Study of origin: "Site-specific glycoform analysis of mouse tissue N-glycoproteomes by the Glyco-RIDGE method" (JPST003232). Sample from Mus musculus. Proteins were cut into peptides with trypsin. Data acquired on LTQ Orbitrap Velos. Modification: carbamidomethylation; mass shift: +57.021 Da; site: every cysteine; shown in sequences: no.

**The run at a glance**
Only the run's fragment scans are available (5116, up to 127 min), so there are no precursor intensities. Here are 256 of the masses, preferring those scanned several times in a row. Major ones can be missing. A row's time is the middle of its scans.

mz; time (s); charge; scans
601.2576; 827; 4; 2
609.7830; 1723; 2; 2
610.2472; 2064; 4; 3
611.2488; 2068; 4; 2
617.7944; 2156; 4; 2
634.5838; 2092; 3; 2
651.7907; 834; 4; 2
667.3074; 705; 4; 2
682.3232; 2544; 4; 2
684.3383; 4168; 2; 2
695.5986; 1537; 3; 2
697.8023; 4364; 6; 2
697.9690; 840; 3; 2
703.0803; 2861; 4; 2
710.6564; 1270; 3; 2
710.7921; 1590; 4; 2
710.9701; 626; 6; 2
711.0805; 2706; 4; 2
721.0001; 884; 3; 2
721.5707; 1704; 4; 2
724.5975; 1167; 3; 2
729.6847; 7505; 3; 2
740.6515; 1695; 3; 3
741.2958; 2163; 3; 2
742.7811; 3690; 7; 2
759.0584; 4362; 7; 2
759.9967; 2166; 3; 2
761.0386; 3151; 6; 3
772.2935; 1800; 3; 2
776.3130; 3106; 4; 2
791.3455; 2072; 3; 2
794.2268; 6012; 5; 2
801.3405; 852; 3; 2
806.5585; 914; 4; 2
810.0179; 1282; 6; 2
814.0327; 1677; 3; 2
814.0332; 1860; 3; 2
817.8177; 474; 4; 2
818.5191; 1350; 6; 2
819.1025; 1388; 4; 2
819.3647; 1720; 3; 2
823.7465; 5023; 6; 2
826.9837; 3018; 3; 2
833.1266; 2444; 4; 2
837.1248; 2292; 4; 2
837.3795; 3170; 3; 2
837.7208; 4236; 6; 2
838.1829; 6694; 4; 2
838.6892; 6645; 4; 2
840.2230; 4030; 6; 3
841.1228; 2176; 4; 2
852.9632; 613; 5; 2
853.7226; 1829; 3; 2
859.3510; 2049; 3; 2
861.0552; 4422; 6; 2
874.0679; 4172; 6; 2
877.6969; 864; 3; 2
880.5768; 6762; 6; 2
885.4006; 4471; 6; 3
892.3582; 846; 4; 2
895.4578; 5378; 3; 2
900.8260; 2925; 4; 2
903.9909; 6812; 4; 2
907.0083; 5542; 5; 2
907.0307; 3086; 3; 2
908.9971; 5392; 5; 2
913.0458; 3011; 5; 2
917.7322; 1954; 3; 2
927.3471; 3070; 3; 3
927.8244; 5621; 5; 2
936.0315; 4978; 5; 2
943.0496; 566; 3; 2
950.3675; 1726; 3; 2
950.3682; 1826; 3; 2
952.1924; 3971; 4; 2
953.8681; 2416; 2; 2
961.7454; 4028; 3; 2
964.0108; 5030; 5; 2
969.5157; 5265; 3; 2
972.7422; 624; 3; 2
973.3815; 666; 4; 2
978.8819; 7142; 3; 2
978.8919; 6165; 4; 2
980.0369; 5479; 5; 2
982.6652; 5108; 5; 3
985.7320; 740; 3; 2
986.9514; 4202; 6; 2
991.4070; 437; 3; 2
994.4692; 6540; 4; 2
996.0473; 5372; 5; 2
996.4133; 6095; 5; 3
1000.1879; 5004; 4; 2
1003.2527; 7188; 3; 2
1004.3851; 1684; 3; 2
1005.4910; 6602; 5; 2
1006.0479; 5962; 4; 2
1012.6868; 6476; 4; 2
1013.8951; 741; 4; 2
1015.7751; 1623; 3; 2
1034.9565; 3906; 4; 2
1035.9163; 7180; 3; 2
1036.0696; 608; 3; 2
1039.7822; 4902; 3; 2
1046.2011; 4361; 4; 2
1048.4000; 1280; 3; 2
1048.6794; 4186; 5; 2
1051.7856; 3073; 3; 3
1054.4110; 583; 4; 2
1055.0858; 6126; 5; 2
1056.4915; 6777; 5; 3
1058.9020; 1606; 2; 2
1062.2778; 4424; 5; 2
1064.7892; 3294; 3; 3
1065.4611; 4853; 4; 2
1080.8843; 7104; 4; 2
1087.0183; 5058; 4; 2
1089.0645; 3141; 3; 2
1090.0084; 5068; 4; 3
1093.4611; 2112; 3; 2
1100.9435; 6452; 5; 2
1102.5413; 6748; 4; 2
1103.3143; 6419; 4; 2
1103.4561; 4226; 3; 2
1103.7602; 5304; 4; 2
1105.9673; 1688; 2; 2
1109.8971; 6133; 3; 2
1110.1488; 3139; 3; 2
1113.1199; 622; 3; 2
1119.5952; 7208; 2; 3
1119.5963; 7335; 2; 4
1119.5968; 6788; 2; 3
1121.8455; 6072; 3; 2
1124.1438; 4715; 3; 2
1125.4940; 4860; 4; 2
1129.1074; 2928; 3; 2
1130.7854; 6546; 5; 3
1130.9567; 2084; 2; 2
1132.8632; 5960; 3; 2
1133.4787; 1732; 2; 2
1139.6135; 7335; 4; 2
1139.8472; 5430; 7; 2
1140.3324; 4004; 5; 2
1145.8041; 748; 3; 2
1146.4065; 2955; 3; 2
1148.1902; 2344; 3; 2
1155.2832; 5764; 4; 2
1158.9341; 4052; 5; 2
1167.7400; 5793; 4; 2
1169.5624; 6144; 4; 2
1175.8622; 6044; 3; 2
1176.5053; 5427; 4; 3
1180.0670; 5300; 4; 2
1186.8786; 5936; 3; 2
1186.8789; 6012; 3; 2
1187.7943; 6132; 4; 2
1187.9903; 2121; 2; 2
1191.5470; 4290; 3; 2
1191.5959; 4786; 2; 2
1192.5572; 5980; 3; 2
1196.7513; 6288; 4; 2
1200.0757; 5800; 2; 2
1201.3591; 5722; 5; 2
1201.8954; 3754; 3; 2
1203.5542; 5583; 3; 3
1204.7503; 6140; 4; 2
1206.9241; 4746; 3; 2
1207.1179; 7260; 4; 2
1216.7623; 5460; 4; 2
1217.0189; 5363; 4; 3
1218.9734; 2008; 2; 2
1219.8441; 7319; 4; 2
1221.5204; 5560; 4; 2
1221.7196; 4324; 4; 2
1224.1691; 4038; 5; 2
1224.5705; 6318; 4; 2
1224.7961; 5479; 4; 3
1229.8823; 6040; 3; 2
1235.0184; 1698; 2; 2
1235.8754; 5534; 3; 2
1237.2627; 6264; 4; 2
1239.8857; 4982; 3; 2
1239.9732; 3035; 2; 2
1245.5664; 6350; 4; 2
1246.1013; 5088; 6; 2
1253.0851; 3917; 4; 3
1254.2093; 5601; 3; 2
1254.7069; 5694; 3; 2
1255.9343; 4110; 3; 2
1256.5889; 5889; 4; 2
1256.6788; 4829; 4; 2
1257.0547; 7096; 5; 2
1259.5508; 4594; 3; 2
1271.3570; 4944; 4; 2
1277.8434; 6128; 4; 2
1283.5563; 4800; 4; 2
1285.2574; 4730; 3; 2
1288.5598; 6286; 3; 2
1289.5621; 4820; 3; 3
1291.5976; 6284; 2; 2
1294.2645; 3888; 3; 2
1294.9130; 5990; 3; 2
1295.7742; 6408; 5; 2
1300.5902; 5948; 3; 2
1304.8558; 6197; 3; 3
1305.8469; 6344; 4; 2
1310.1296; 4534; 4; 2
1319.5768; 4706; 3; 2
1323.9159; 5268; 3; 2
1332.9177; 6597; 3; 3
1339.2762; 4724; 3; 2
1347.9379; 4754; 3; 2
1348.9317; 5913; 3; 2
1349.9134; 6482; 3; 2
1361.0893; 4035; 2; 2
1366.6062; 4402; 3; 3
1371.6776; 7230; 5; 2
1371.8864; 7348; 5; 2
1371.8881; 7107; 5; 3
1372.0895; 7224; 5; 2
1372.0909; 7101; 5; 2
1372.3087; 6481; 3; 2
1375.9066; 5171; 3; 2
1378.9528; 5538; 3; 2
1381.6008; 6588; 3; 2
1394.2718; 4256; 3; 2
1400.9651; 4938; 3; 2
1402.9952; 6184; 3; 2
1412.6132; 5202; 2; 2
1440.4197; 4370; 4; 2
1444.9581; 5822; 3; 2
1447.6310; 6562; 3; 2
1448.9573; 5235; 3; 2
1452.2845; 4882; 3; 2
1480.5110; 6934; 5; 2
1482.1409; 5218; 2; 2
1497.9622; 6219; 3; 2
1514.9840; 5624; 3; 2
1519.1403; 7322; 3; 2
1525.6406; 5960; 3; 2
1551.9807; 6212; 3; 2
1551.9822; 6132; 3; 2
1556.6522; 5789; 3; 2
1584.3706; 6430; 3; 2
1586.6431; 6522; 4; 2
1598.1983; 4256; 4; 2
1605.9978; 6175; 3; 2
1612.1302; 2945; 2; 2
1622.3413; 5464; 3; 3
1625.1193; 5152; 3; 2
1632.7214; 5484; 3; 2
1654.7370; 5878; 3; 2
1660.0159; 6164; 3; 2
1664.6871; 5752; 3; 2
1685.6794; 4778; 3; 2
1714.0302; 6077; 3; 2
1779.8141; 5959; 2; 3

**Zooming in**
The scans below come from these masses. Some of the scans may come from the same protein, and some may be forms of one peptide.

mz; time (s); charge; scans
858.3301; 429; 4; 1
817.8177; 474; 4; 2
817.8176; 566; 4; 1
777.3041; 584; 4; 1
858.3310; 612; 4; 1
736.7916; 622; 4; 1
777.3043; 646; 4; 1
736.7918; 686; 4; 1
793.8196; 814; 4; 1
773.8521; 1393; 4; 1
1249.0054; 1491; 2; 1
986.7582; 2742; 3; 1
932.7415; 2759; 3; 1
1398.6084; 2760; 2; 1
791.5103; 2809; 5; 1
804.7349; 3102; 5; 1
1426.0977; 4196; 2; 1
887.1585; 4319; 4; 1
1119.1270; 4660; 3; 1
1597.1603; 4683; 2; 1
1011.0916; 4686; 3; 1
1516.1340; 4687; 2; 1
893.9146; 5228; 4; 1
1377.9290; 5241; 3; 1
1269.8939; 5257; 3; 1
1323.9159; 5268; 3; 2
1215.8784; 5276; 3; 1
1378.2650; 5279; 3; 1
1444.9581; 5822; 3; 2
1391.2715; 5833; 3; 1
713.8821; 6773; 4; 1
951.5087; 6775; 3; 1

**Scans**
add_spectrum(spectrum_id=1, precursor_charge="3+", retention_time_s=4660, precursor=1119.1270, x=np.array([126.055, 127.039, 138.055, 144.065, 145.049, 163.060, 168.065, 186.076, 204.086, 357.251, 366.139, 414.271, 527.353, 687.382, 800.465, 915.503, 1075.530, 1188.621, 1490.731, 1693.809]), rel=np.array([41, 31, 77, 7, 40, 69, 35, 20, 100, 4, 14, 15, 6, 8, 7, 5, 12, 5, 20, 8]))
Proposed peptide: N(HexNAc2Hex9)STLCDLCIGPLK
Probability: 90%
Source protein: Serotransferrin (Tf, Q921I1)
Peak identities: 138.055: HexNAc fragment oxonium, 144.065: HexNAc fragment oxonium, 168.065: HexNAc-2H2O oxonium, 186.076: HexNAc-H2O oxonium, 204.086: HexNAc oxonium, 357.251: y3, 366.139: HexHexNAc oxonium, 414.271: y4, 527.353: y5, 687.382: y6, 800.465: y7, 915.503: y8, 1075.530: y9, 1188.621: y10, 1490.731: Y0, 1693.809: Y1

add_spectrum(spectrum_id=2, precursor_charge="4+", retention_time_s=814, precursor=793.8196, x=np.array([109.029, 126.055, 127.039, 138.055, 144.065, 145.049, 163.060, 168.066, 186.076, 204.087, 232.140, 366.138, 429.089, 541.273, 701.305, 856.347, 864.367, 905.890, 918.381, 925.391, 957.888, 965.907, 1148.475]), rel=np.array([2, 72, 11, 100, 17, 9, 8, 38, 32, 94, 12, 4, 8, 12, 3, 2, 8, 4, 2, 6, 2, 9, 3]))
Proposed peptide: KPCNTSDSHCPPDGR with an N-glycan of about 1445 Da, composition not settled
Probability: 90%
Source protein: Pantetheinase (Vnn1, Q9Z0K8)
Peak identities: 138.055: HexNAc fragment oxonium, 144.065: HexNAc fragment oxonium, 168.066: HexNAc-2H2O oxonium, 186.076: HexNAc-H2O oxonium, 204.087: HexNAc oxonium, 232.140: y2, 366.138: HexHexNAc oxonium, 541.273: y5, 701.305: y6, 864.367: Y0^2, 925.391: y8, 965.907: Y1^2, 1148.475: Y3^2

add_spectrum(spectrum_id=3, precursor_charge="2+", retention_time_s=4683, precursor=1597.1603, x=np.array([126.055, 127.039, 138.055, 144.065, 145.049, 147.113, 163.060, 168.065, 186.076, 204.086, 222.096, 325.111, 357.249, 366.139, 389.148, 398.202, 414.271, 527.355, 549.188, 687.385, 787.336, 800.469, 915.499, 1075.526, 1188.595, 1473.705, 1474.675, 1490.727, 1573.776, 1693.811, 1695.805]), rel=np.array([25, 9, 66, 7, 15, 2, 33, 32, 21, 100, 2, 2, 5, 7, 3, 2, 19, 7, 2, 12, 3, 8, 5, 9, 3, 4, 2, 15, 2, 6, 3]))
Proposed peptide: N(HexNAc2Hex8)STLCDLCIGPLK
Probability: 90%
Source protein: Serotransferrin (Tf, Q921I1)
Peak identities: 138.055: HexNAc fragment oxonium, 144.065: HexNAc fragment oxonium, 147.113: y1, 168.065: HexNAc-2H2O oxonium, 186.076: HexNAc-H2O oxonium, 204.086: HexNAc oxonium, 357.249: y3, 366.139: HexHexNAc oxonium, 389.148: int LCD, 398.202: b4-H2O, 414.271: y4, 527.355: y5, 687.385: y6, 787.336: b7-NH3, 800.469: y7, 915.499: y8, 1075.526: y9, 1490.727: Y0, 1693.811: Y1

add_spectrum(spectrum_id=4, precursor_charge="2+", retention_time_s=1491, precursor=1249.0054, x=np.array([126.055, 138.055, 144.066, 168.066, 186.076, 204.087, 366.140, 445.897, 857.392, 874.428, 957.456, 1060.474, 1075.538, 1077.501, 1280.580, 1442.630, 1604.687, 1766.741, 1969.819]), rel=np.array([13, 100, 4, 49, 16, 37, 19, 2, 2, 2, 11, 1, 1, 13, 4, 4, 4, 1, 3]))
Proposed peptide: no peptide assigned

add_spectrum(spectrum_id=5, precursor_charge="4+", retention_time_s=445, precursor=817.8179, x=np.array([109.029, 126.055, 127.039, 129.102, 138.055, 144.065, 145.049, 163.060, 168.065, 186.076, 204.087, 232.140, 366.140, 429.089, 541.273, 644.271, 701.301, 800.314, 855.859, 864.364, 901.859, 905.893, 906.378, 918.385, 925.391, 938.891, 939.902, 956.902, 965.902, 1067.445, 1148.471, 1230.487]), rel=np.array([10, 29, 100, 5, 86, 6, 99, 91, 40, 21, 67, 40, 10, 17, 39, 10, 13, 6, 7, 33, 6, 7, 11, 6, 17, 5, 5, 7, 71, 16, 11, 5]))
Proposed peptide: KPCN(HexNAc2Hex7)TSDSHCPPDGR
Probability: 90%
Source protein: Pantetheinase (Vnn1, Q9Z0K8)
Peak identities: 138.055: HexNAc fragment oxonium, 144.065: HexNAc fragment oxonium, 168.065: HexNAc-2H2O oxonium, 186.076: HexNAc-H2O oxonium, 204.087: HexNAc oxonium, 232.140: y2, 366.140: HexHexNAc oxonium, 541.273: y5, 644.271: Y1^3, 701.301: y6, 800.314: y14^2, 864.364: Y0^2, 925.391: y8, 965.902: Y1^2, 1067.445: Y2^2, 1148.471: Y3^2

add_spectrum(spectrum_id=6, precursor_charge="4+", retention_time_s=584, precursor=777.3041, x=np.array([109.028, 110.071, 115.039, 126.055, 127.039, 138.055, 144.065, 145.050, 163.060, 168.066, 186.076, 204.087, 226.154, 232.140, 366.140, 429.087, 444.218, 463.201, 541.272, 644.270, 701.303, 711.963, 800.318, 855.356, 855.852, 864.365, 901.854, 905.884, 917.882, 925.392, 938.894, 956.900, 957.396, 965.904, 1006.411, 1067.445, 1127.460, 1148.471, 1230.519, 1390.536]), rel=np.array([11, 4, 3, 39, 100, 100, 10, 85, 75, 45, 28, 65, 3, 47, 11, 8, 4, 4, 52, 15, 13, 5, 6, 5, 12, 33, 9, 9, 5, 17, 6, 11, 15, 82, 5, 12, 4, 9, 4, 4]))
Proposed peptide: KPCN(HexNAc2Hex6)TSDSHCPPDGR
Probability: 90%
Source protein: Pantetheinase (Vnn1, Q9Z0K8)
Peak identities: 110.071: imm H, 138.055: HexNAc fragment oxonium, 144.065: HexNAc fragment oxonium, 168.066: HexNAc-2H2O oxonium, 186.076: HexNAc-H2O oxonium, 204.087: HexNAc oxonium, 226.154: b2, 232.140: y2, 366.140: HexHexNAc oxonium, 444.218: y4, 463.201: y8^2, 541.272: y5, 644.270: Y1^3, 701.303: y6, 711.963: Y2^3, 800.318: y14^2, 864.365: Y0^2, 925.392: y8, 965.904: Y1^2, 1067.445: Y2^2, 1127.460: y10, 1148.471: Y3^2

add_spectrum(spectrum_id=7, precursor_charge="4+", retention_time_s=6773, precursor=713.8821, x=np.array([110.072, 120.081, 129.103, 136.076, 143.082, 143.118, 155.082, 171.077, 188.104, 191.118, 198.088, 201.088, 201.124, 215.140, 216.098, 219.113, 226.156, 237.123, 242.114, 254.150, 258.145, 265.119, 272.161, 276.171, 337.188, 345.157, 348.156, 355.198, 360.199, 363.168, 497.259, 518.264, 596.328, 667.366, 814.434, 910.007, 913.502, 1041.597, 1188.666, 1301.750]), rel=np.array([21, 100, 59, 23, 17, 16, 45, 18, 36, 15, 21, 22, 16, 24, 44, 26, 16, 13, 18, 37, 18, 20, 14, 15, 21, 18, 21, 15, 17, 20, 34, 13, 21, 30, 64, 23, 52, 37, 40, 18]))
Proposed peptide: NTFAEITGLSPGVTYLFKVFAVHQGR
Probability: 90%
Source protein: Fibronectin (Fn1, P11276)
Peak identities: 110.072: imm H, 120.081: imm F, 136.076: imm Y, 155.082: int PG, 188.104: a2, 191.118: int FA-CO, 198.088: b2-H2O, 201.088: int AE, 201.124: int LS, 215.140: int IT, 216.098: b2, 219.113: int FA, 237.123: int TY-CO, 242.114: int SPG, 254.150: int PGV, 258.145: int GLS, 265.119: int TY, 272.161: int ITG, 276.171: int FK, 345.157: b3-H2O, 348.156: int FAE, 355.198: int GLSP, 360.199: y3, 363.168: b3, 497.259: y4, 518.264: int PGVTY, 596.328: y5, 667.366: y6, 814.434: y7, 910.007: y16^2, 913.502: y8, 1041.597: y9, 1188.666: y10, 1301.750: y11

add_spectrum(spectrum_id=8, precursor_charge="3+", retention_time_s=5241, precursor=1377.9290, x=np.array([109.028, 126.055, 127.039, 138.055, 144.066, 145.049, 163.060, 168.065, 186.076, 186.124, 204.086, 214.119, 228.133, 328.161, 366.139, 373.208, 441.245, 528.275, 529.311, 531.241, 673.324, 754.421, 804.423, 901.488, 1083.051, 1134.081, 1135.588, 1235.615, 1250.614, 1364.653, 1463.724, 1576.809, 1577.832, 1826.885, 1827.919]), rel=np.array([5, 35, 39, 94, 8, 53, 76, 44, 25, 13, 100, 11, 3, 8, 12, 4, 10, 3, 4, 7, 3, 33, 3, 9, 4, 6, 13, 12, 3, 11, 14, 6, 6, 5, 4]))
Proposed peptide: NVNISYIVNDSFFPQRPEK with an N-glycan of composition HexNAc2Hex9 (+1864.634 Da) (unlocalised)
Probability: 90%
Source protein: Carboxylesterase 3B (Ces3b, Q8VCU1)
Peak identities: 138.055: HexNAc fragment oxonium, 144.066: HexNAc fragment oxonium, 168.065: HexNAc-2H2O oxonium, 186.076: HexNAc-H2O oxonium, 186.124: a2, 204.086: HexNAc oxonium, 214.119: b2, 228.133: int NI, 328.161: b3, 366.139: HexHexNAc oxonium, 373.208: y3, 441.245: b4, 528.275: b5, 529.311: y4, 673.324: b6-H2O, 754.421: y6, 804.423: b7, 901.488: y7, 1134.081: Y0^2, 1135.588: y9, 1235.615: Y1^2, 1250.614: y10, 1364.653: y11, 1463.724: y12, 1576.809: y13

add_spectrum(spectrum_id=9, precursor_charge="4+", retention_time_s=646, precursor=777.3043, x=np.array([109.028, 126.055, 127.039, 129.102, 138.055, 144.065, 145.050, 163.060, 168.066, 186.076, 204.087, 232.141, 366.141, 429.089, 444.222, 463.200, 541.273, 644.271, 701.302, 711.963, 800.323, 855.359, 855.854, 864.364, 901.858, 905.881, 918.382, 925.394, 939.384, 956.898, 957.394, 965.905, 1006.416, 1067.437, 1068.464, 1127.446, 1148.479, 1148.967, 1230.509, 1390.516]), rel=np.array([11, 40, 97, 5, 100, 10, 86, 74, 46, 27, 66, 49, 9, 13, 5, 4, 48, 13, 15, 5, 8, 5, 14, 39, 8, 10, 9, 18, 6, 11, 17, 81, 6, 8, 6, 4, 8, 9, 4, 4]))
Proposed peptide: KPCN(HexNAc2Hex6)TSDSHCPPDGR
Probability: 90%
Source protein: Pantetheinase (Vnn1, Q9Z0K8)
Peak identities: 138.055: HexNAc fragment oxonium, 144.065: HexNAc fragment oxonium, 168.066: HexNAc-2H2O oxonium, 186.076: HexNAc-H2O oxonium, 204.087: HexNAc oxonium, 232.141: y2, 366.141: HexHexNAc oxonium, 444.222: y4, 463.200: y8^2, 541.273: y5, 644.271: Y1^3, 701.302: y6, 711.963: Y2^3, 800.323: y14^2, 864.364: Y0^2, 925.394: y8, 965.905: Y1^2, 1067.437: Y2^2, 1127.446: y10, 1148.479: Y3^2

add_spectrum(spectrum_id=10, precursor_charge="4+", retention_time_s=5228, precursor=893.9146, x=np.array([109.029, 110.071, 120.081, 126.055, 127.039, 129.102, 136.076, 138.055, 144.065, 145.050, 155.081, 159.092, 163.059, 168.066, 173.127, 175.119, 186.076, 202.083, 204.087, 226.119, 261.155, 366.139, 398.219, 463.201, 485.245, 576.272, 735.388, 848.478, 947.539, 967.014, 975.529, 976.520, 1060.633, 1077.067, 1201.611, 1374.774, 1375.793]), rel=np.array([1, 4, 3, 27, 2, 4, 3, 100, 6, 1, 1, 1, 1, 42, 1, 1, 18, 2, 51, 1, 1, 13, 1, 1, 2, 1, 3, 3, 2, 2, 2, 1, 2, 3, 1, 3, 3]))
Proposed peptide: NSFN(HexNAc4Hex5)ISNLLVLHLSHNK
Probability: 90%
Source protein: Prolargin (Prelp, Q9JK53)
Peak identities: 110.071: imm H, 120.081: imm F, 129.102: y1-H2O, 138.055: HexNAc fragment oxonium, 144.065: HexNAc fragment oxonium, 168.066: HexNAc-2H2O oxonium, 186.076: HexNAc-H2O oxonium, 202.083: b2, 204.087: HexNAc oxonium, 261.155: y2, 366.139: HexHexNAc oxonium, 398.219: y3, 463.201: b4, 485.245: y4, 576.272: b5, 735.388: y6, 848.478: y7, 947.539: y8, 975.529: Y0^2, 1060.633: y9, 1077.067: Y1^2, 1374.774: y12

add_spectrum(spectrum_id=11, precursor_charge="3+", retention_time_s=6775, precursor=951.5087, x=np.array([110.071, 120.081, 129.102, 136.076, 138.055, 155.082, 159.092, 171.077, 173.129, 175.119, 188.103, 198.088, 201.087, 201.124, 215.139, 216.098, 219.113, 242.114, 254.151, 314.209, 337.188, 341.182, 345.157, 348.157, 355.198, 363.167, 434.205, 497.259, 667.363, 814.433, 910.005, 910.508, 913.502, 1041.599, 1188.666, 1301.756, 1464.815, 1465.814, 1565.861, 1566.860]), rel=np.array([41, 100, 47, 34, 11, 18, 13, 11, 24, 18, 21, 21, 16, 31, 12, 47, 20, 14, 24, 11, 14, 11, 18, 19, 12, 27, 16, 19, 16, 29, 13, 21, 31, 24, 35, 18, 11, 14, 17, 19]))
The same neutral mass as scan 7, in a different charge state and at about the same time. Shared peaks include scan 7's y4, y6, y7, y8, y9, y10, y11 and y16^2.
Proposed peptide: NTFAEITGLSPGVTYLFKVFAVHQGR
Probability: 99%
Source protein: Fibronectin (Fn1, P11276)
Peak identities: 110.071: imm H, 120.081: imm F, 136.076: imm Y, 155.082: int PG, 173.129: int LS-CO, 175.119: y1, 188.103: a2, 198.088: b2-H2O, 201.087: int AE, 201.124: int LS, 215.139: int IT, 216.098: b2, 219.113: int FA, 242.114: int SPG, 254.151: int PGV, 341.182: int SPGV, 345.157: b3-H2O, 348.157: int FAE, 355.198: int GLSP, 363.167: b3, 434.205: b4, 497.259: y4, 667.363: y6, 814.433: y7, 910.005: y16^2, 910.508: y16^2 iso1, 913.502: y8, 1041.599: y9, 1188.666: y10, 1301.756: y11, 1464.815: y12, 1465.814: y12 iso1, 1565.861: y13, 1566.860: y13 iso1

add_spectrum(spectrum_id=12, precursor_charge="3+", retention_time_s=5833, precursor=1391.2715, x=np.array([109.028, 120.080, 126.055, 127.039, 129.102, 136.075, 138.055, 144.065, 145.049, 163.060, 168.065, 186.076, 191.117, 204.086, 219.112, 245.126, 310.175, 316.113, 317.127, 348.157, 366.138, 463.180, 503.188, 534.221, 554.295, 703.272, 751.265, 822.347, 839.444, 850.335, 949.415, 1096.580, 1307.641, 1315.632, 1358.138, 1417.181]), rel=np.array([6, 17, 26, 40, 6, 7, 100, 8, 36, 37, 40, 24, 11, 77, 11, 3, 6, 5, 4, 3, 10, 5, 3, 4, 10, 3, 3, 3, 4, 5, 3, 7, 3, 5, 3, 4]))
Proposed peptide: FAEDACGVVQVMLN(HexNAc2Hex7)GSLREPFYK via the M+1 peak
Probability: 90%
Source protein: ADP-ribosyl cyclase/cyclic ADP-ribose hydrolase 1 (Cd38, P56528)
Peak identities: 120.080: imm F, 129.102: y1-H2O, 136.075: imm Y, 138.055: HexNAc fragment oxonium, 144.065: HexNAc fragment oxonium, 168.065: HexNAc-2H2O oxonium, 186.076: HexNAc-H2O oxonium, 191.117: a2, 204.086: HexNAc oxonium, 219.112: b2, 245.126: int PF, 310.175: y2, 316.113: int AED, 317.127: int CGV, 348.157: b3, 366.138: HexHexNAc oxonium, 463.180: b4, 534.221: b5, 554.295: y4, 751.265: b7, 822.347: a8, 839.444: y6, 850.335: b8, 949.415: b9, 1096.580: y9, 1315.632: Y0^2, 1417.181: Y1^2

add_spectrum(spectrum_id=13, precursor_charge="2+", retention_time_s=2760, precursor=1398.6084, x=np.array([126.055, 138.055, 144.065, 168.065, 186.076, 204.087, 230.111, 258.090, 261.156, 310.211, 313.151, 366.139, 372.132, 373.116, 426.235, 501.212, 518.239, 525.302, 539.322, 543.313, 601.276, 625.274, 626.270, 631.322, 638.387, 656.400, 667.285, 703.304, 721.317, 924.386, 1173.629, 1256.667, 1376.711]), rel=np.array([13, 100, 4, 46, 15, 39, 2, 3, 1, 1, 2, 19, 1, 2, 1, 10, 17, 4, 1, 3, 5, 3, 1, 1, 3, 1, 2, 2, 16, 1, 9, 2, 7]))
Proposed peptide: LVTQTIPCN(HexNAc4Hex5)K
Probability: 90%
Source protein: ADP-ribosyl cyclase/cyclic ADP-ribose hydrolase 1 (Cd38, P56528)
Peak identities: 138.055: HexNAc fragment oxonium, 144.065: HexNAc fragment oxonium, 168.065: HexNAc-2H2O oxonium, 186.076: HexNAc-H2O oxonium, 204.087: HexNAc oxonium, 258.090: int PC, 261.156: y2, 366.139: HexHexNAc oxonium, 372.132: int PCN, 501.212: y4-NH3, 518.239: y4, 525.302: b5-H2O, 543.313: b5, 631.322: y5, 638.387: b6-H2O, 656.400: b6, 1173.629: Y0, 1376.711: Y1

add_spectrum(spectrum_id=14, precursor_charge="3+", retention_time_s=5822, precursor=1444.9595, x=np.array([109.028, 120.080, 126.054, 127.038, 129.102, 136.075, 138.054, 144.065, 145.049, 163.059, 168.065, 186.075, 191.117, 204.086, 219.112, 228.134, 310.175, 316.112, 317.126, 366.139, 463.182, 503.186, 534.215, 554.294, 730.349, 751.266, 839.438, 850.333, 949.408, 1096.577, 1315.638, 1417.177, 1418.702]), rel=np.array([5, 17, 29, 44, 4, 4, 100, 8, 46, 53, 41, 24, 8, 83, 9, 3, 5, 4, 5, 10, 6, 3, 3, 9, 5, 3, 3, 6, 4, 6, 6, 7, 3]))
Proposed peptide: FAEDACGVVQVMLN(HexNAc2Hex8)GSLREPFYK
Probability: 90%
Source protein: ADP-ribosyl cyclase/cyclic ADP-ribose hydrolase 1 (Cd38, P56528)
Peak identities: 120.080: imm F, 129.102: y1-H2O, 136.075: imm Y, 138.054: HexNAc fragment oxonium, 144.065: HexNAc fragment oxonium, 168.065: HexNAc-2H2O oxonium, 186.075: HexNAc-H2O oxonium, 191.117: a2, 204.086: HexNAc oxonium, 219.112: b2, 228.134: int VQ, 310.175: y2, 316.112: int AED, 317.126: int CGV, 366.139: HexHexNAc oxonium, 463.182: b4, 534.215: b5, 554.294: y4, 751.266: b7, 839.438: y6, 850.333: b8, 949.408: b9, 1096.577: y9, 1315.638: Y0^2, 1417.177: Y1^2

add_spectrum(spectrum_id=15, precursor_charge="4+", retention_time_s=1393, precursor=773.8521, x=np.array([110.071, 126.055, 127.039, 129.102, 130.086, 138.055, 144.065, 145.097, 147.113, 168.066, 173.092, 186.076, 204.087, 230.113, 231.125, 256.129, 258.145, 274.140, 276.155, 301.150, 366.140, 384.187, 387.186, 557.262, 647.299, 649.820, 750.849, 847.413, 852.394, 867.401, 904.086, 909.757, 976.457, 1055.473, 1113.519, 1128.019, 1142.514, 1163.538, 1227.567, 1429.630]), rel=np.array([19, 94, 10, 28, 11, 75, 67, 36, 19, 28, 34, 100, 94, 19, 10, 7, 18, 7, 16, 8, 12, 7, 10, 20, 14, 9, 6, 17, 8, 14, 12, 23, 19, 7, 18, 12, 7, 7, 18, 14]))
Proposed peptide: TATQAPGRGSQGDSDGKHETVNQEEK + O-linked sugar of composition HexNAc1Hex1 (+365.132 Da) (site open)
Probability: 90%
Source protein: Ephrin-B1 (Efnb1, P52795)
Peak identities: 110.071: imm H, 129.102: y1-H2O, 130.086: y1-NH3, 138.055: HexNAc fragment oxonium, 144.065: HexNAc fragment oxonium, 145.097: a2, 147.113: y1, 168.066: HexNAc-2H2O oxonium, 173.092: b2, 186.076: HexNAc-H2O oxonium, 204.087: HexNAc oxonium, 230.113: int TQ, 256.129: b3-H2O, 258.145: y2-H2O, 274.140: b3, 276.155: y2, 301.150: int ATQ, 366.140: HexHexNAc oxonium, 384.187: b4-H2O, 387.186: y3-H2O, 557.262: y9^2, 647.299: y5, 649.820: y11^2, 750.849: y13^2, 847.413: y7, 852.394: y24^3, 867.401: b18-H2O^2, 909.757: Y0^3, 976.457: y8, 1113.519: y9, 1128.019: y21^2, 1163.538: y22^2, 1227.567: b13, 1429.630: b15

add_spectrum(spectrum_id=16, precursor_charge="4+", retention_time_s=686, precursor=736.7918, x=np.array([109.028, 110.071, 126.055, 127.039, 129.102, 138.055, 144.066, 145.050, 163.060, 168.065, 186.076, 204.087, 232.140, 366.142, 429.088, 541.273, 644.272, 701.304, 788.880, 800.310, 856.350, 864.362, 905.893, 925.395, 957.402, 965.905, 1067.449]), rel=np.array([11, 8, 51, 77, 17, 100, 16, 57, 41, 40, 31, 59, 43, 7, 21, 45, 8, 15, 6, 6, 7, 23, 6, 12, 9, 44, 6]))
Proposed peptide: KPCN(HexNAc2Hex5)TSDSHCPPDGR
Probability: 90%
Source protein: Pantetheinase (Vnn1, Q9Z0K8)
Peak identities: 110.071: imm H, 138.055: HexNAc fragment oxonium, 144.066: HexNAc fragment oxonium, 168.065: HexNAc-2H2O oxonium, 186.076: HexNAc-H2O oxonium, 204.087: HexNAc oxonium, 232.140: y2, 366.142: HexHexNAc oxonium, 541.273: y5, 644.272: Y1^3, 701.304: y6, 800.310: y14^2, 864.362: Y0^2, 925.395: y8, 965.905: Y1^2, 1067.449: Y2^2

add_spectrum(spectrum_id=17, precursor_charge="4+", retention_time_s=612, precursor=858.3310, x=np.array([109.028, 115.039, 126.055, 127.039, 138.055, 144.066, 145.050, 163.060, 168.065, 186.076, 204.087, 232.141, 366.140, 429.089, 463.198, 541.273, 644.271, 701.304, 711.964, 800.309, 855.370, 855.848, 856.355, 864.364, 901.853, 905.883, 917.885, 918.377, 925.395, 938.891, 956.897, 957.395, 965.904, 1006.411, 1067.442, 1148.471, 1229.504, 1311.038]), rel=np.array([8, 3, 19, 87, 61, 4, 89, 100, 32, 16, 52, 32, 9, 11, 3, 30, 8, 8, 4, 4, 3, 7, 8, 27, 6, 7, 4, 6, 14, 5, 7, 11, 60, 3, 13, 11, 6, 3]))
Proposed peptide: KPCN(HexNAc2Hex8)TSDSHCPPDGR
Probability: 90%
Source protein: Pantetheinase (Vnn1, Q9Z0K8)
Peak identities: 138.055: HexNAc fragment oxonium, 144.066: HexNAc fragment oxonium, 168.065: HexNAc-2H2O oxonium, 186.076: HexNAc-H2O oxonium, 204.087: HexNAc oxonium, 232.141: y2, 366.140: HexHexNAc oxonium, 463.198: y8^2, 541.273: y5, 644.271: Y1^3, 701.304: y6, 711.964: Y2^3, 800.309: y14^2, 864.364: Y0^2, 925.395: y8, 965.904: Y1^2, 1067.442: Y2^2, 1148.471: Y3^2, 1229.504: Y4^2

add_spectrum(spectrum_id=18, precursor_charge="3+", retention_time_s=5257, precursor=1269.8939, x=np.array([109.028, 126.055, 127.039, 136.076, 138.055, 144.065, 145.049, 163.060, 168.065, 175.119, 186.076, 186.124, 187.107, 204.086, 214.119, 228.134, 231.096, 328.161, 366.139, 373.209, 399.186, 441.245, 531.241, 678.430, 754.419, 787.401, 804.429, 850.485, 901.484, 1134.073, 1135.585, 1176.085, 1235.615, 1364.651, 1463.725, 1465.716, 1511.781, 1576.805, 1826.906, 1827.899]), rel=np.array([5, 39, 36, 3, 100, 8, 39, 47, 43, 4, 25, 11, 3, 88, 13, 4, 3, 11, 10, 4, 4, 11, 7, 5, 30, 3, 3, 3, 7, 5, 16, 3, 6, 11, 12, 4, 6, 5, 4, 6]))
Proposed peptide: NVNISYIVNDSFFPQRPEK and an N-glycan of composition HexNAc2Hex7 (+1540.529 Da), position not fixed by the fragments
Probability: 90%
Source protein: Carboxylesterase 3B (Ces3b, Q8VCU1)
Peak identities: 136.076: imm Y, 138.055: HexNAc fragment oxonium, 144.065: HexNAc fragment oxonium, 168.065: HexNAc-2H2O oxonium, 186.076: HexNAc-H2O oxonium, 186.124: a2, 187.107: y3^2, 204.086: HexNAc oxonium, 214.119: b2, 228.134: int NI, 328.161: b3, 366.139: HexHexNAc oxonium, 373.209: y3, 441.245: b4, 754.419: y6, 787.401: b7-NH3, 804.429: b7, 901.484: y7, 1134.073: Y0^2, 1135.585: y9, 1235.615: Y1^2, 1364.651: y11, 1463.725: y12, 1576.805: y13, 1826.906: y15, 1827.899: y15 iso1

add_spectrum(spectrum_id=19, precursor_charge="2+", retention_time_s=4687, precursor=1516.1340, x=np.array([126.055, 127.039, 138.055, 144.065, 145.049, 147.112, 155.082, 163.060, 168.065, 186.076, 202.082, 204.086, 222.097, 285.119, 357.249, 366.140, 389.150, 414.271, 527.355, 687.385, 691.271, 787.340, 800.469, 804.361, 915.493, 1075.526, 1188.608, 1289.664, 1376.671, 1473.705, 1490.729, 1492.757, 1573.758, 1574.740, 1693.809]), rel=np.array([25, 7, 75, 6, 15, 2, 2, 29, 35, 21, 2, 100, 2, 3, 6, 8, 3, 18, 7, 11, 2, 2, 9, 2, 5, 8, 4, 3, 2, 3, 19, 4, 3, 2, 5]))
Proposed peptide: N(HexNAc2Hex7)STLCDLCIGPLK
Probability: 90%
Source protein: Serotransferrin (Tf, Q921I1)
Peak identities: 138.055: HexNAc fragment oxonium, 144.065: HexNAc fragment oxonium, 147.112: y1, 155.082: int GP, 168.065: HexNAc-2H2O oxonium, 186.076: HexNAc-H2O oxonium, 202.082: b2, 204.086: HexNAc oxonium, 285.119: b3-H2O, 357.249: y3, 366.140: HexHexNAc oxonium, 389.150: int LCD, 414.271: y4, 527.355: y5, 687.385: y6, 691.271: b6, 800.469: y7, 804.361: b7, 915.493: y8, 1075.526: y9, 1188.608: y10, 1289.664: y11, 1490.729: Y0, 1693.809: Y1

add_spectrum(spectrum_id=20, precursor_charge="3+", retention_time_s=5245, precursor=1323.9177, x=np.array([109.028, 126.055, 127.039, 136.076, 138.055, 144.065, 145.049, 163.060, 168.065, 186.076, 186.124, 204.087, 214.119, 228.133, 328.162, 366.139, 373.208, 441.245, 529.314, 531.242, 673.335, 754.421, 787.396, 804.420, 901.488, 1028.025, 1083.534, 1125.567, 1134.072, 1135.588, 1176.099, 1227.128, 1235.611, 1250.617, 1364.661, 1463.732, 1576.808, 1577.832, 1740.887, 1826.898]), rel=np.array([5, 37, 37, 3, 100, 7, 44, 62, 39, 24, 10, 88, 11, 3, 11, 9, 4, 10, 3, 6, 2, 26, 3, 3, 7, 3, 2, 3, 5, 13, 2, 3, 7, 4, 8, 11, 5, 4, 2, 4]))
Proposed peptide: NVNISYIVNDSFFPQRPEK plus an N-glycan of composition HexNAc2Hex8 (+1702.581 Da), site not determined
Probability: 90%
Source protein: Carboxylesterase 3B (Ces3b, Q8VCU1)
Peak identities: 136.076: imm Y, 138.055: HexNAc fragment oxonium, 144.065: HexNAc fragment oxonium, 168.065: HexNAc-2H2O oxonium, 186.076: HexNAc-H2O oxonium, 186.124: a2, 204.087: HexNAc oxonium, 214.119: b2, 228.133: int NI, 328.162: b3, 366.139: HexHexNAc oxonium, 373.208: y3, 441.245: b4, 529.314: y4, 673.335: b6-H2O, 754.421: y6, 787.396: b7-NH3, 804.420: b7, 901.488: y7, 1134.072: Y0^2, 1135.588: y9, 1235.611: Y1^2, 1250.617: y10, 1364.661: y11, 1463.732: y12, 1576.808: y13, 1826.898: y15

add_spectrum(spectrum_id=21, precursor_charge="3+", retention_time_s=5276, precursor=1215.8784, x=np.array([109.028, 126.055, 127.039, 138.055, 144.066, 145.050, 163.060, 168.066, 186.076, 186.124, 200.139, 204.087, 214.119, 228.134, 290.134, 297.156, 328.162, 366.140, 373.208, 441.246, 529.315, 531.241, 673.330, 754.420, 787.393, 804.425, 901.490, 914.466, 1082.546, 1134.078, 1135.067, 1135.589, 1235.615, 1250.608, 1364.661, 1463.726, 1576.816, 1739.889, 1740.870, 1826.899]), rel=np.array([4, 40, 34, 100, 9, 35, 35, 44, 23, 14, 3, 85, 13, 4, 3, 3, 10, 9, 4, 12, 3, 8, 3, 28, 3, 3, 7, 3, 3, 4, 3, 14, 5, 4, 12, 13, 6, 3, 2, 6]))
Proposed peptide: NVNISYIVNDSFFPQRPEK plus an N-glycan of composition HexNAc2Hex6 (+1378.476 Da), site not determined
Probability: 90%
Source protein: Carboxylesterase 3B (Ces3b, Q8VCU1)
Peak identities: 138.055: HexNAc fragment oxonium, 144.066: HexNAc fragment oxonium, 168.066: HexNAc-2H2O oxonium, 186.076: HexNAc-H2O oxonium, 186.124: a2, 200.139: int NI-CO, 204.087: HexNAc oxonium, 214.119: b2, 228.134: int NI, 328.162: b3, 366.140: HexHexNAc oxonium, 373.208: y3, 441.246: b4, 673.330: b6-H2O, 754.420: y6, 787.393: b7-NH3, 804.425: b7, 901.490: y7, 1134.078: Y0^2, 1135.589: y9, 1235.615: Y1^2, 1250.608: y10, 1364.661: y11, 1463.726: y12, 1576.816: y13, 1739.889: y14, 1826.899: y15

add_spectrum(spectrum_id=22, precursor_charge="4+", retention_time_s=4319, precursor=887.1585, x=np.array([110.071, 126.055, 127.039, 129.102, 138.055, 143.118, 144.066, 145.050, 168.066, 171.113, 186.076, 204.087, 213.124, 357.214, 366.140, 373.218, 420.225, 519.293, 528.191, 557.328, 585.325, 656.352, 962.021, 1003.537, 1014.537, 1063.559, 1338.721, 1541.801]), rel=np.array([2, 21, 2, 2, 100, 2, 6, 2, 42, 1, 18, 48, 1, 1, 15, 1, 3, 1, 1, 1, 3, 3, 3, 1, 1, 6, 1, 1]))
Proposed peptide: KVEVEPLN(HexNAc4Hex5)STAVHVSWK
Probability: 90%
Source protein: Receptor-type tyrosine-protein phosphatase F (Ptprf, A2A8L5)
Peak identities: 110.071: imm H, 129.102: y1-H2O, 138.055: HexNAc fragment oxonium, 143.118: int AV-CO, 144.066: HexNAc fragment oxonium, 168.066: HexNAc-2H2O oxonium, 171.113: int AV, 186.076: HexNAc-H2O oxonium, 204.087: HexNAc oxonium, 357.214: b3, 366.140: HexHexNAc oxonium, 420.225: y3, 519.293: y4, 528.191: Hex2HexNAc oxonium, 557.328: a5, 585.325: b5, 656.352: y5, 962.021: Y0^2, 1014.537: y9, 1063.559: Y1^2, 1338.721: y12

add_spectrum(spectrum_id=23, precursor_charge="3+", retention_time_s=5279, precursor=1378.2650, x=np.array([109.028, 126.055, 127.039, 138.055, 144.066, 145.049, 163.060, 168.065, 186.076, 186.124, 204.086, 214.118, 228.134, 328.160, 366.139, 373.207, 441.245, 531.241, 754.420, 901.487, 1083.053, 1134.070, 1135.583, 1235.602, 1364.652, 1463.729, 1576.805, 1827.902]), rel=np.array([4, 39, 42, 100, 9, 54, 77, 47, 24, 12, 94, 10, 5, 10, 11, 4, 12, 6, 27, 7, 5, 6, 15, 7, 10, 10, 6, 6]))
Proposed peptide: no confident match

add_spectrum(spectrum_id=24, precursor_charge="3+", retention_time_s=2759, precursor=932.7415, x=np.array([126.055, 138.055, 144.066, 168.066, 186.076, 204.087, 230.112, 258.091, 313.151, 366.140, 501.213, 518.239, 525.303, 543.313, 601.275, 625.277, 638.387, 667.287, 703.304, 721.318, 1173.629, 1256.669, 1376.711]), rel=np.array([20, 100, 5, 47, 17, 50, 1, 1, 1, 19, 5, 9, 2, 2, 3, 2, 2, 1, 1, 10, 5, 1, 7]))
Proposed peptide: LVTQTIPCN(HexNAc4Hex5)K
Probability: 90%
Source protein: ADP-ribosyl cyclase/cyclic ADP-ribose hydrolase 1 (Cd38, P56528)
Peak identities: 138.055: HexNAc fragment oxonium, 144.066: HexNAc fragment oxonium, 168.066: HexNAc-2H2O oxonium, 186.076: HexNAc-H2O oxonium, 204.087: HexNAc oxonium, 230.112: int TQ, 258.091: int PC, 366.140: HexHexNAc oxonium, 501.213: y4-NH3, 518.239: y4, 525.303: b5-H2O, 543.313: b5, 638.387: b6-H2O, 1173.629: Y0, 1376.711: Y1

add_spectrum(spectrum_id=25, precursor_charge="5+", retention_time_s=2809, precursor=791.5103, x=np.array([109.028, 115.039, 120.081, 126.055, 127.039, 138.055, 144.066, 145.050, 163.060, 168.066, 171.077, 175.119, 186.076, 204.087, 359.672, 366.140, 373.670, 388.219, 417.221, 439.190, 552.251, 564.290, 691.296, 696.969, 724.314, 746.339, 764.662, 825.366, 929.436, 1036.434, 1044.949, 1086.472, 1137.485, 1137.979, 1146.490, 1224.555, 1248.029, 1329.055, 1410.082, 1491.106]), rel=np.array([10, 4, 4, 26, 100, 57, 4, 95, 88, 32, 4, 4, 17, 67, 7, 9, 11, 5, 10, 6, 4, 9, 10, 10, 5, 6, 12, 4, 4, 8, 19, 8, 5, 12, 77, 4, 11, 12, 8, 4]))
Proposed peptide: RHEEGHMLN(HexNAc2Hex9)CTCFGQGR
Probability: 90%
Source protein: Fibronectin (Fn1, P11276)
Peak identities: 120.081: imm F, 138.055: HexNAc fragment oxonium, 144.066: HexNAc fragment oxonium, 168.066: HexNAc-2H2O oxonium, 175.119: y1, 186.076: HexNAc-H2O oxonium, 204.087: HexNAc oxonium, 366.140: HexHexNAc oxonium, 373.670: b6^2, 417.221: y4, 439.190: b7^2, 552.251: b4, 564.290: y5, 696.969: Y0^3, 724.314: y6, 746.339: b6, 764.662: Y1^3, 825.366: y7, 1044.949: Y0^2, 1146.490: Y1^2, 1248.029: Y2^2, 1329.055: Y3^2, 1410.082: Y4^2, 1491.106: Y5^2

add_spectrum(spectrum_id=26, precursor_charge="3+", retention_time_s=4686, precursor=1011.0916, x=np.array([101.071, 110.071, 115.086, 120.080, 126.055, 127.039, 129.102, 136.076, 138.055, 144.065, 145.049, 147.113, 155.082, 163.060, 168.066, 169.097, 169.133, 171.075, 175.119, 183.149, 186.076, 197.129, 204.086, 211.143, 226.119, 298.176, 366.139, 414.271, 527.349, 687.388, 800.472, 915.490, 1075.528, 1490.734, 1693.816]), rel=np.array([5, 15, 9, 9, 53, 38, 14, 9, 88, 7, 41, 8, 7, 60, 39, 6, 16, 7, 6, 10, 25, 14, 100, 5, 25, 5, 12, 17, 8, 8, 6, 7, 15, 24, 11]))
Proposed peptide: N(HexNAc2Hex7)STLCDLCIGPLK
Probability: 90%
Source protein: Serotransferrin (Tf, Q921I1)
Peak identities: 129.102: y1-H2O, 138.055: HexNAc fragment oxonium, 144.065: HexNAc fragment oxonium, 147.113: y1, 155.082: int GP, 168.066: HexNAc-2H2O oxonium, 183.149: int PL-CO, 186.076: HexNAc-H2O oxonium, 204.086: HexNAc oxonium, 211.143: int PL, 366.139: HexHexNAc oxonium, 414.271: y4, 527.349: y5, 687.388: y6, 800.472: y7, 915.490: y8, 1075.528: y9, 1490.734: Y0, 1693.816: Y1

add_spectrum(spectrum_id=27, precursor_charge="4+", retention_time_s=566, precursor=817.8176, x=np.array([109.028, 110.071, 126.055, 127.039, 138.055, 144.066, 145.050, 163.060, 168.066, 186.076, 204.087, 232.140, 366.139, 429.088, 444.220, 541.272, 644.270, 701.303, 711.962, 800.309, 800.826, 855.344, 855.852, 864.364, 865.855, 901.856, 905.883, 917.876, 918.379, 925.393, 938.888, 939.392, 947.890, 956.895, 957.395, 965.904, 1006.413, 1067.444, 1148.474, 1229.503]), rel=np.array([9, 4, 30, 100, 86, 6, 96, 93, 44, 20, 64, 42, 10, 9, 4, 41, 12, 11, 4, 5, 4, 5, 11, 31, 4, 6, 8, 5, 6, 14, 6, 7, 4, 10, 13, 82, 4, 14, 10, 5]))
Proposed peptide: KPCN(HexNAc2Hex7)TSDSHCPPDGR
Probability: 90%
Source protein: Pantetheinase (Vnn1, Q9Z0K8)
Peak identities: 110.071: imm H, 138.055: HexNAc fragment oxonium, 144.066: HexNAc fragment oxonium, 168.066: HexNAc-2H2O oxonium, 186.076: HexNAc-H2O oxonium, 204.087: HexNAc oxonium, 232.140: y2, 366.139: HexHexNAc oxonium, 444.220: y4, 541.272: y5, 644.270: Y1^3, 701.303: y6, 711.962: Y2^3, 800.309: y14^2, 864.364: Y0^2, 925.393: y8, 965.904: Y1^2, 1067.444: Y2^2, 1148.474: Y3^2, 1229.503: Y4^2

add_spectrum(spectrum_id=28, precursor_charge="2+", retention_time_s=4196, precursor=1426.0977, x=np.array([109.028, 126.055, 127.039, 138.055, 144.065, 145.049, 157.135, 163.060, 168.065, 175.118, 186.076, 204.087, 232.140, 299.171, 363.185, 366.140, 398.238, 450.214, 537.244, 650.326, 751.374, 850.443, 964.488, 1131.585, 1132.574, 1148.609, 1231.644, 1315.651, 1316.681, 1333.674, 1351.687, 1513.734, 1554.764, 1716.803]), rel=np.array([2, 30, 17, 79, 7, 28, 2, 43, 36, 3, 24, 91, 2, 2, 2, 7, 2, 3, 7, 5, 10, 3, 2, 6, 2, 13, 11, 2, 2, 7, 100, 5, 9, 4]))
Proposed peptide: ALN(HexNAc2Hex8)VTLSSMGR
Probability: 90%
Source protein: Complement C4-B (C4b, P01029)
Peak identities: 138.055: HexNAc fragment oxonium, 144.065: HexNAc fragment oxonium, 157.135: a2, 168.065: HexNAc-2H2O oxonium, 175.118: y1, 186.076: HexNAc-H2O oxonium, 204.087: HexNAc oxonium, 232.140: y2, 299.171: b3, 363.185: y3, 366.140: HexHexNAc oxonium, 398.238: b4, 450.214: y4, 537.244: y5, 650.326: y6, 751.374: y7, 850.443: y8, 964.488: y9, 1148.609: Y0, 1351.687: Y1, 1554.764: Y2, 1716.803: Y3

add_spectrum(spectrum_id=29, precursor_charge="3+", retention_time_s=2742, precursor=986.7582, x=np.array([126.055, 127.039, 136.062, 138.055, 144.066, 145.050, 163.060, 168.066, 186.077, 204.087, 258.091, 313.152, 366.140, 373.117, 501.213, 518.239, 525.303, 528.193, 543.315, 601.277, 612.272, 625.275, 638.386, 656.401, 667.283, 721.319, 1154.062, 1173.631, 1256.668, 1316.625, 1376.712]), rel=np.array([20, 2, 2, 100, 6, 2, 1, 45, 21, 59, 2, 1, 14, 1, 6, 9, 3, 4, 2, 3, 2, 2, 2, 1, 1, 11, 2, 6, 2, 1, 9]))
Proposed peptide: LVTQTIPCN(HexNAc4Hex6)K
Probability: 90%
Source protein: ADP-ribosyl cyclase/cyclic ADP-ribose hydrolase 1 (Cd38, P56528)
Peak identities: 138.055: HexNAc fragment oxonium, 144.066: HexNAc fragment oxonium, 168.066: HexNAc-2H2O oxonium, 186.077: HexNAc-H2O oxonium, 204.087: HexNAc oxonium, 258.091: int PC, 366.140: HexHexNAc oxonium, 501.213: y4-NH3, 518.239: y4, 525.303: b5-H2O, 528.193: Hex2HexNAc oxonium, 543.315: b5, 638.386: b6-H2O, 656.401: b6, 1173.631: Y0, 1376.712: Y1

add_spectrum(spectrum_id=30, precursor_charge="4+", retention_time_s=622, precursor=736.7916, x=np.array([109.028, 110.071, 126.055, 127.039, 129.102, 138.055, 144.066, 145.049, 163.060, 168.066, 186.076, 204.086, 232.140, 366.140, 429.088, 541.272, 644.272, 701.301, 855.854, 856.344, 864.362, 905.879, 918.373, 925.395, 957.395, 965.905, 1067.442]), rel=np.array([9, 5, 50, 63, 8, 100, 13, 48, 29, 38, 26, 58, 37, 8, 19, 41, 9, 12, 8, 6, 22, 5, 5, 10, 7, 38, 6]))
Proposed peptide: KPCN(HexNAc2Hex5)TSDSHCPPDGR
Probability: 90%
Source protein: Pantetheinase (Vnn1, Q9Z0K8)
Peak identities: 110.071: imm H, 138.055: HexNAc fragment oxonium, 144.066: HexNAc fragment oxonium, 168.066: HexNAc-2H2O oxonium, 186.076: HexNAc-H2O oxonium, 204.086: HexNAc oxonium, 232.140: y2, 366.140: HexHexNAc oxonium, 541.272: y5, 644.272: Y1^3, 701.301: y6, 864.362: Y0^2, 925.395: y8, 965.905: Y1^2, 1067.442: Y2^2

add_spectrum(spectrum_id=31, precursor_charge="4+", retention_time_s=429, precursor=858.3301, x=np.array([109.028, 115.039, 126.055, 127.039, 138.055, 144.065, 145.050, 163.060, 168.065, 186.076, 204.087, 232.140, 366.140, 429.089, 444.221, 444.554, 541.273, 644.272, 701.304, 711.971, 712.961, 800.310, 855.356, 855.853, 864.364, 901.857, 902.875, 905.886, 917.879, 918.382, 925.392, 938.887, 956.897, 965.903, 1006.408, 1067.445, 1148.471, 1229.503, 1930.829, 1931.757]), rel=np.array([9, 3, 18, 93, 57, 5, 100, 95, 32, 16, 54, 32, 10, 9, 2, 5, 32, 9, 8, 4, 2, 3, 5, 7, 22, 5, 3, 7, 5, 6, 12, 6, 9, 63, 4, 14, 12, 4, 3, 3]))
Proposed peptide: KPCN(HexNAc2Hex8)TSDSHCPPDGR
Probability: 90%
Source protein: Pantetheinase (Vnn1, Q9Z0K8)
Peak identities: 138.055: HexNAc fragment oxonium, 144.065: HexNAc fragment oxonium, 168.065: HexNAc-2H2O oxonium, 186.076: HexNAc-H2O oxonium, 204.087: HexNAc oxonium, 232.140: y2, 366.140: HexHexNAc oxonium, 444.221: y4, 541.273: y5, 644.272: Y1^3, 701.304: y6, 711.971: Y2^3, 800.310: y14^2, 864.364: Y0^2, 925.392: y8, 965.903: Y1^2, 1067.445: Y2^2, 1148.471: Y3^2, 1229.503: Y4^2

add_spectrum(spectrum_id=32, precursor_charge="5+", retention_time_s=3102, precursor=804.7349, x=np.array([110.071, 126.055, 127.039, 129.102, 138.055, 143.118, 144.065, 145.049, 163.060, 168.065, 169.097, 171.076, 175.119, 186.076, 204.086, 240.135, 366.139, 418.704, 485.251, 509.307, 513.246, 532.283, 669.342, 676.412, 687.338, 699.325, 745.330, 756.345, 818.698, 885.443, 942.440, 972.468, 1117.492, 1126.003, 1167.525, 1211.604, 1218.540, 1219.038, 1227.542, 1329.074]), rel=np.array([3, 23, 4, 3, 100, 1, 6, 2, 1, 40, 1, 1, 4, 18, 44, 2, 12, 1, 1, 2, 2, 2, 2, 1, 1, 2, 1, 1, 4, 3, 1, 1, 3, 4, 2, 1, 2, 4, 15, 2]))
Proposed peptide: VEFHWGHSNGSAGSEHSVNGR carrying about 1769 Da of N-glycan of unsettled composition
Probability: 90%
Source protein: Receptor-type tyrosine-protein phosphatase gamma (Ptprg, Q05909)
Peak identities: 110.071: imm H, 138.055: HexNAc fragment oxonium, 144.065: HexNAc fragment oxonium, 168.065: HexNAc-2H2O oxonium, 175.119: y1, 186.076: HexNAc-H2O oxonium, 204.086: HexNAc oxonium, 366.139: HexHexNAc oxonium, 485.251: a4, 513.246: b4, 532.283: y5, 669.342: y6, 699.325: b5, 756.345: b6, 818.698: Y1^3, 942.440: y9, 1126.003: Y0^2, 1227.542: Y1^2, 1329.074: Y2^2

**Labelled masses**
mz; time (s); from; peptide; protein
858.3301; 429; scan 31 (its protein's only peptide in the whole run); KPCN(HexNAc2Hex8)TSDSHCPPDGR; Vnn1 (rests on one peptide)
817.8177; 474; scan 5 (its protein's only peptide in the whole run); KPCN(HexNAc2Hex7)TSDSHCPPDGR; Vnn1 (rests on one peptide)
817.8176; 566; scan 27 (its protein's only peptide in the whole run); KPCN(HexNAc2Hex7)TSDSHCPPDGR; Vnn1 (rests on one peptide)
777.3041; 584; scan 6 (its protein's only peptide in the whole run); KPCN(HexNAc2Hex6)TSDSHCPPDGR; Vnn1 (rests on one peptide)
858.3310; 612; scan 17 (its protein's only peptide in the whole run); KPCN(HexNAc2Hex8)TSDSHCPPDGR; Vnn1 (rests on one peptide)
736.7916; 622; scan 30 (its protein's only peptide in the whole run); KPCN(HexNAc2Hex5)TSDSHCPPDGR; Vnn1 (rests on one peptide)
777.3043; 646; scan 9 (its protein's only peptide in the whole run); KPCN(HexNAc2Hex6)TSDSHCPPDGR; Vnn1 (rests on one peptide)
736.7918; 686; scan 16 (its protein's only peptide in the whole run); KPCN(HexNAc2Hex5)TSDSHCPPDGR; Vnn1 (rests on one peptide)
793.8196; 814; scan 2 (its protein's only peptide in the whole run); KPCNTSDSHCPPDGR, glycosylated (about 1445 Da of glycan, composition uncertain); Vnn1 (rests on one peptide)
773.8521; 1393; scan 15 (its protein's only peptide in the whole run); TATQAPGRGSQGDSDGKHETVNQEEK with O-linked sugar of composition HexNAc1Hex1 (+365.132 Da); the site is not settled; Efnb1 (rests on one peptide)
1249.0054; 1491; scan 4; no label; -
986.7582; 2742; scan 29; LVTQTIPCN(HexNAc4Hex6)K; Cd38
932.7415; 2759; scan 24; LVTQTIPCN(HexNAc4Hex5)K; Cd38
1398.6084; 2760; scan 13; LVTQTIPCN(HexNAc4Hex5)K; Cd38
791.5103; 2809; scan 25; RHEEGHMLN(HexNAc2Hex9)CTCFGQGR; Fn1
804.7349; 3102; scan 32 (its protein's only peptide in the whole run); VEFHWGHSNGSAGSEHSVNGR with an N-glycan of about 1769 Da, composition not settled; Ptprg (rests on one peptide)
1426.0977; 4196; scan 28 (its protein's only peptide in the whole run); ALN(HexNAc2Hex8)VTLSSMGR; C4b (rests on one peptide)
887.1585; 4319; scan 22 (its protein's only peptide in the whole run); KVEVEPLN(HexNAc4Hex5)STAVHVSWK; Ptprf (rests on one peptide)
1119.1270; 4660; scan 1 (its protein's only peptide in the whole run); N(HexNAc2Hex9)STLCDLCIGPLK; Tf (rests on one peptide)
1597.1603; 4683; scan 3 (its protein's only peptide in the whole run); N(HexNAc2Hex8)STLCDLCIGPLK; Tf (rests on one peptide)
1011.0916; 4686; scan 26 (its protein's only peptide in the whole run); N(HexNAc2Hex7)STLCDLCIGPLK; Tf (rests on one peptide)
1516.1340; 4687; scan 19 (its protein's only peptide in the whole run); N(HexNAc2Hex7)STLCDLCIGPLK; Tf (rests on one peptide)
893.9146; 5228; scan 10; NSFN(HexNAc4Hex5)ISNLLVLHLSHNK; Prelp
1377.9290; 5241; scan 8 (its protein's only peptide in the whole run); NVNISYIVNDSFFPQRPEK with an N-glycan of composition HexNAc2Hex9 (+1864.634 Da) (unlocalised); Ces3b (rests on one peptide)
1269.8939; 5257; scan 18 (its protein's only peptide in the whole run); NVNISYIVNDSFFPQRPEK with an N-glycan of composition HexNAc2Hex7 (+1540.529 Da) (unlocalised); Ces3b (rests on one peptide)
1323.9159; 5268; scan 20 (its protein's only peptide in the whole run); NVNISYIVNDSFFPQRPEK, carrying an N-glycan of composition HexNAc2Hex8 (+1702.581 Da) at an undetermined site; Ces3b (rests on one peptide)
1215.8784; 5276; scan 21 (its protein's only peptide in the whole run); NVNISYIVNDSFFPQRPEK and an N-glycan of composition HexNAc2Hex6 (+1378.476 Da), position not fixed by the fragments; Ces3b (rests on one peptide)
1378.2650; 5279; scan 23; no label; -
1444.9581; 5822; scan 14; FAEDACGVVQVMLN(HexNAc2Hex8)GSLREPFYK; Cd38
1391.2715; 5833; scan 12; FAEDACGVVQVMLN(HexNAc2Hex7)GSLREPFYK via the M+1 peak; Cd38
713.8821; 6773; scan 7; NTFAEITGLSPGVTYLFKVFAVHQGR; Fn1
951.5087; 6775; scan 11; NTFAEITGLSPGVTYLFKVFAVHQGR; Fn1

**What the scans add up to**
- Scans 7, 11 and 25: 2 peptides of Fibronectin (Fn1, P11276). These scans cover residues 534-550 and 958-983 of its 2477 residues.
- Scans 12, 13, 14, 24 and 29: 2 peptides of ADP-ribosyl cyclase/cyclic ADP-ribose hydrolase 1 (Cd38, P56528). These scans cover residues 116-125 and 200-222 of its 304 residues.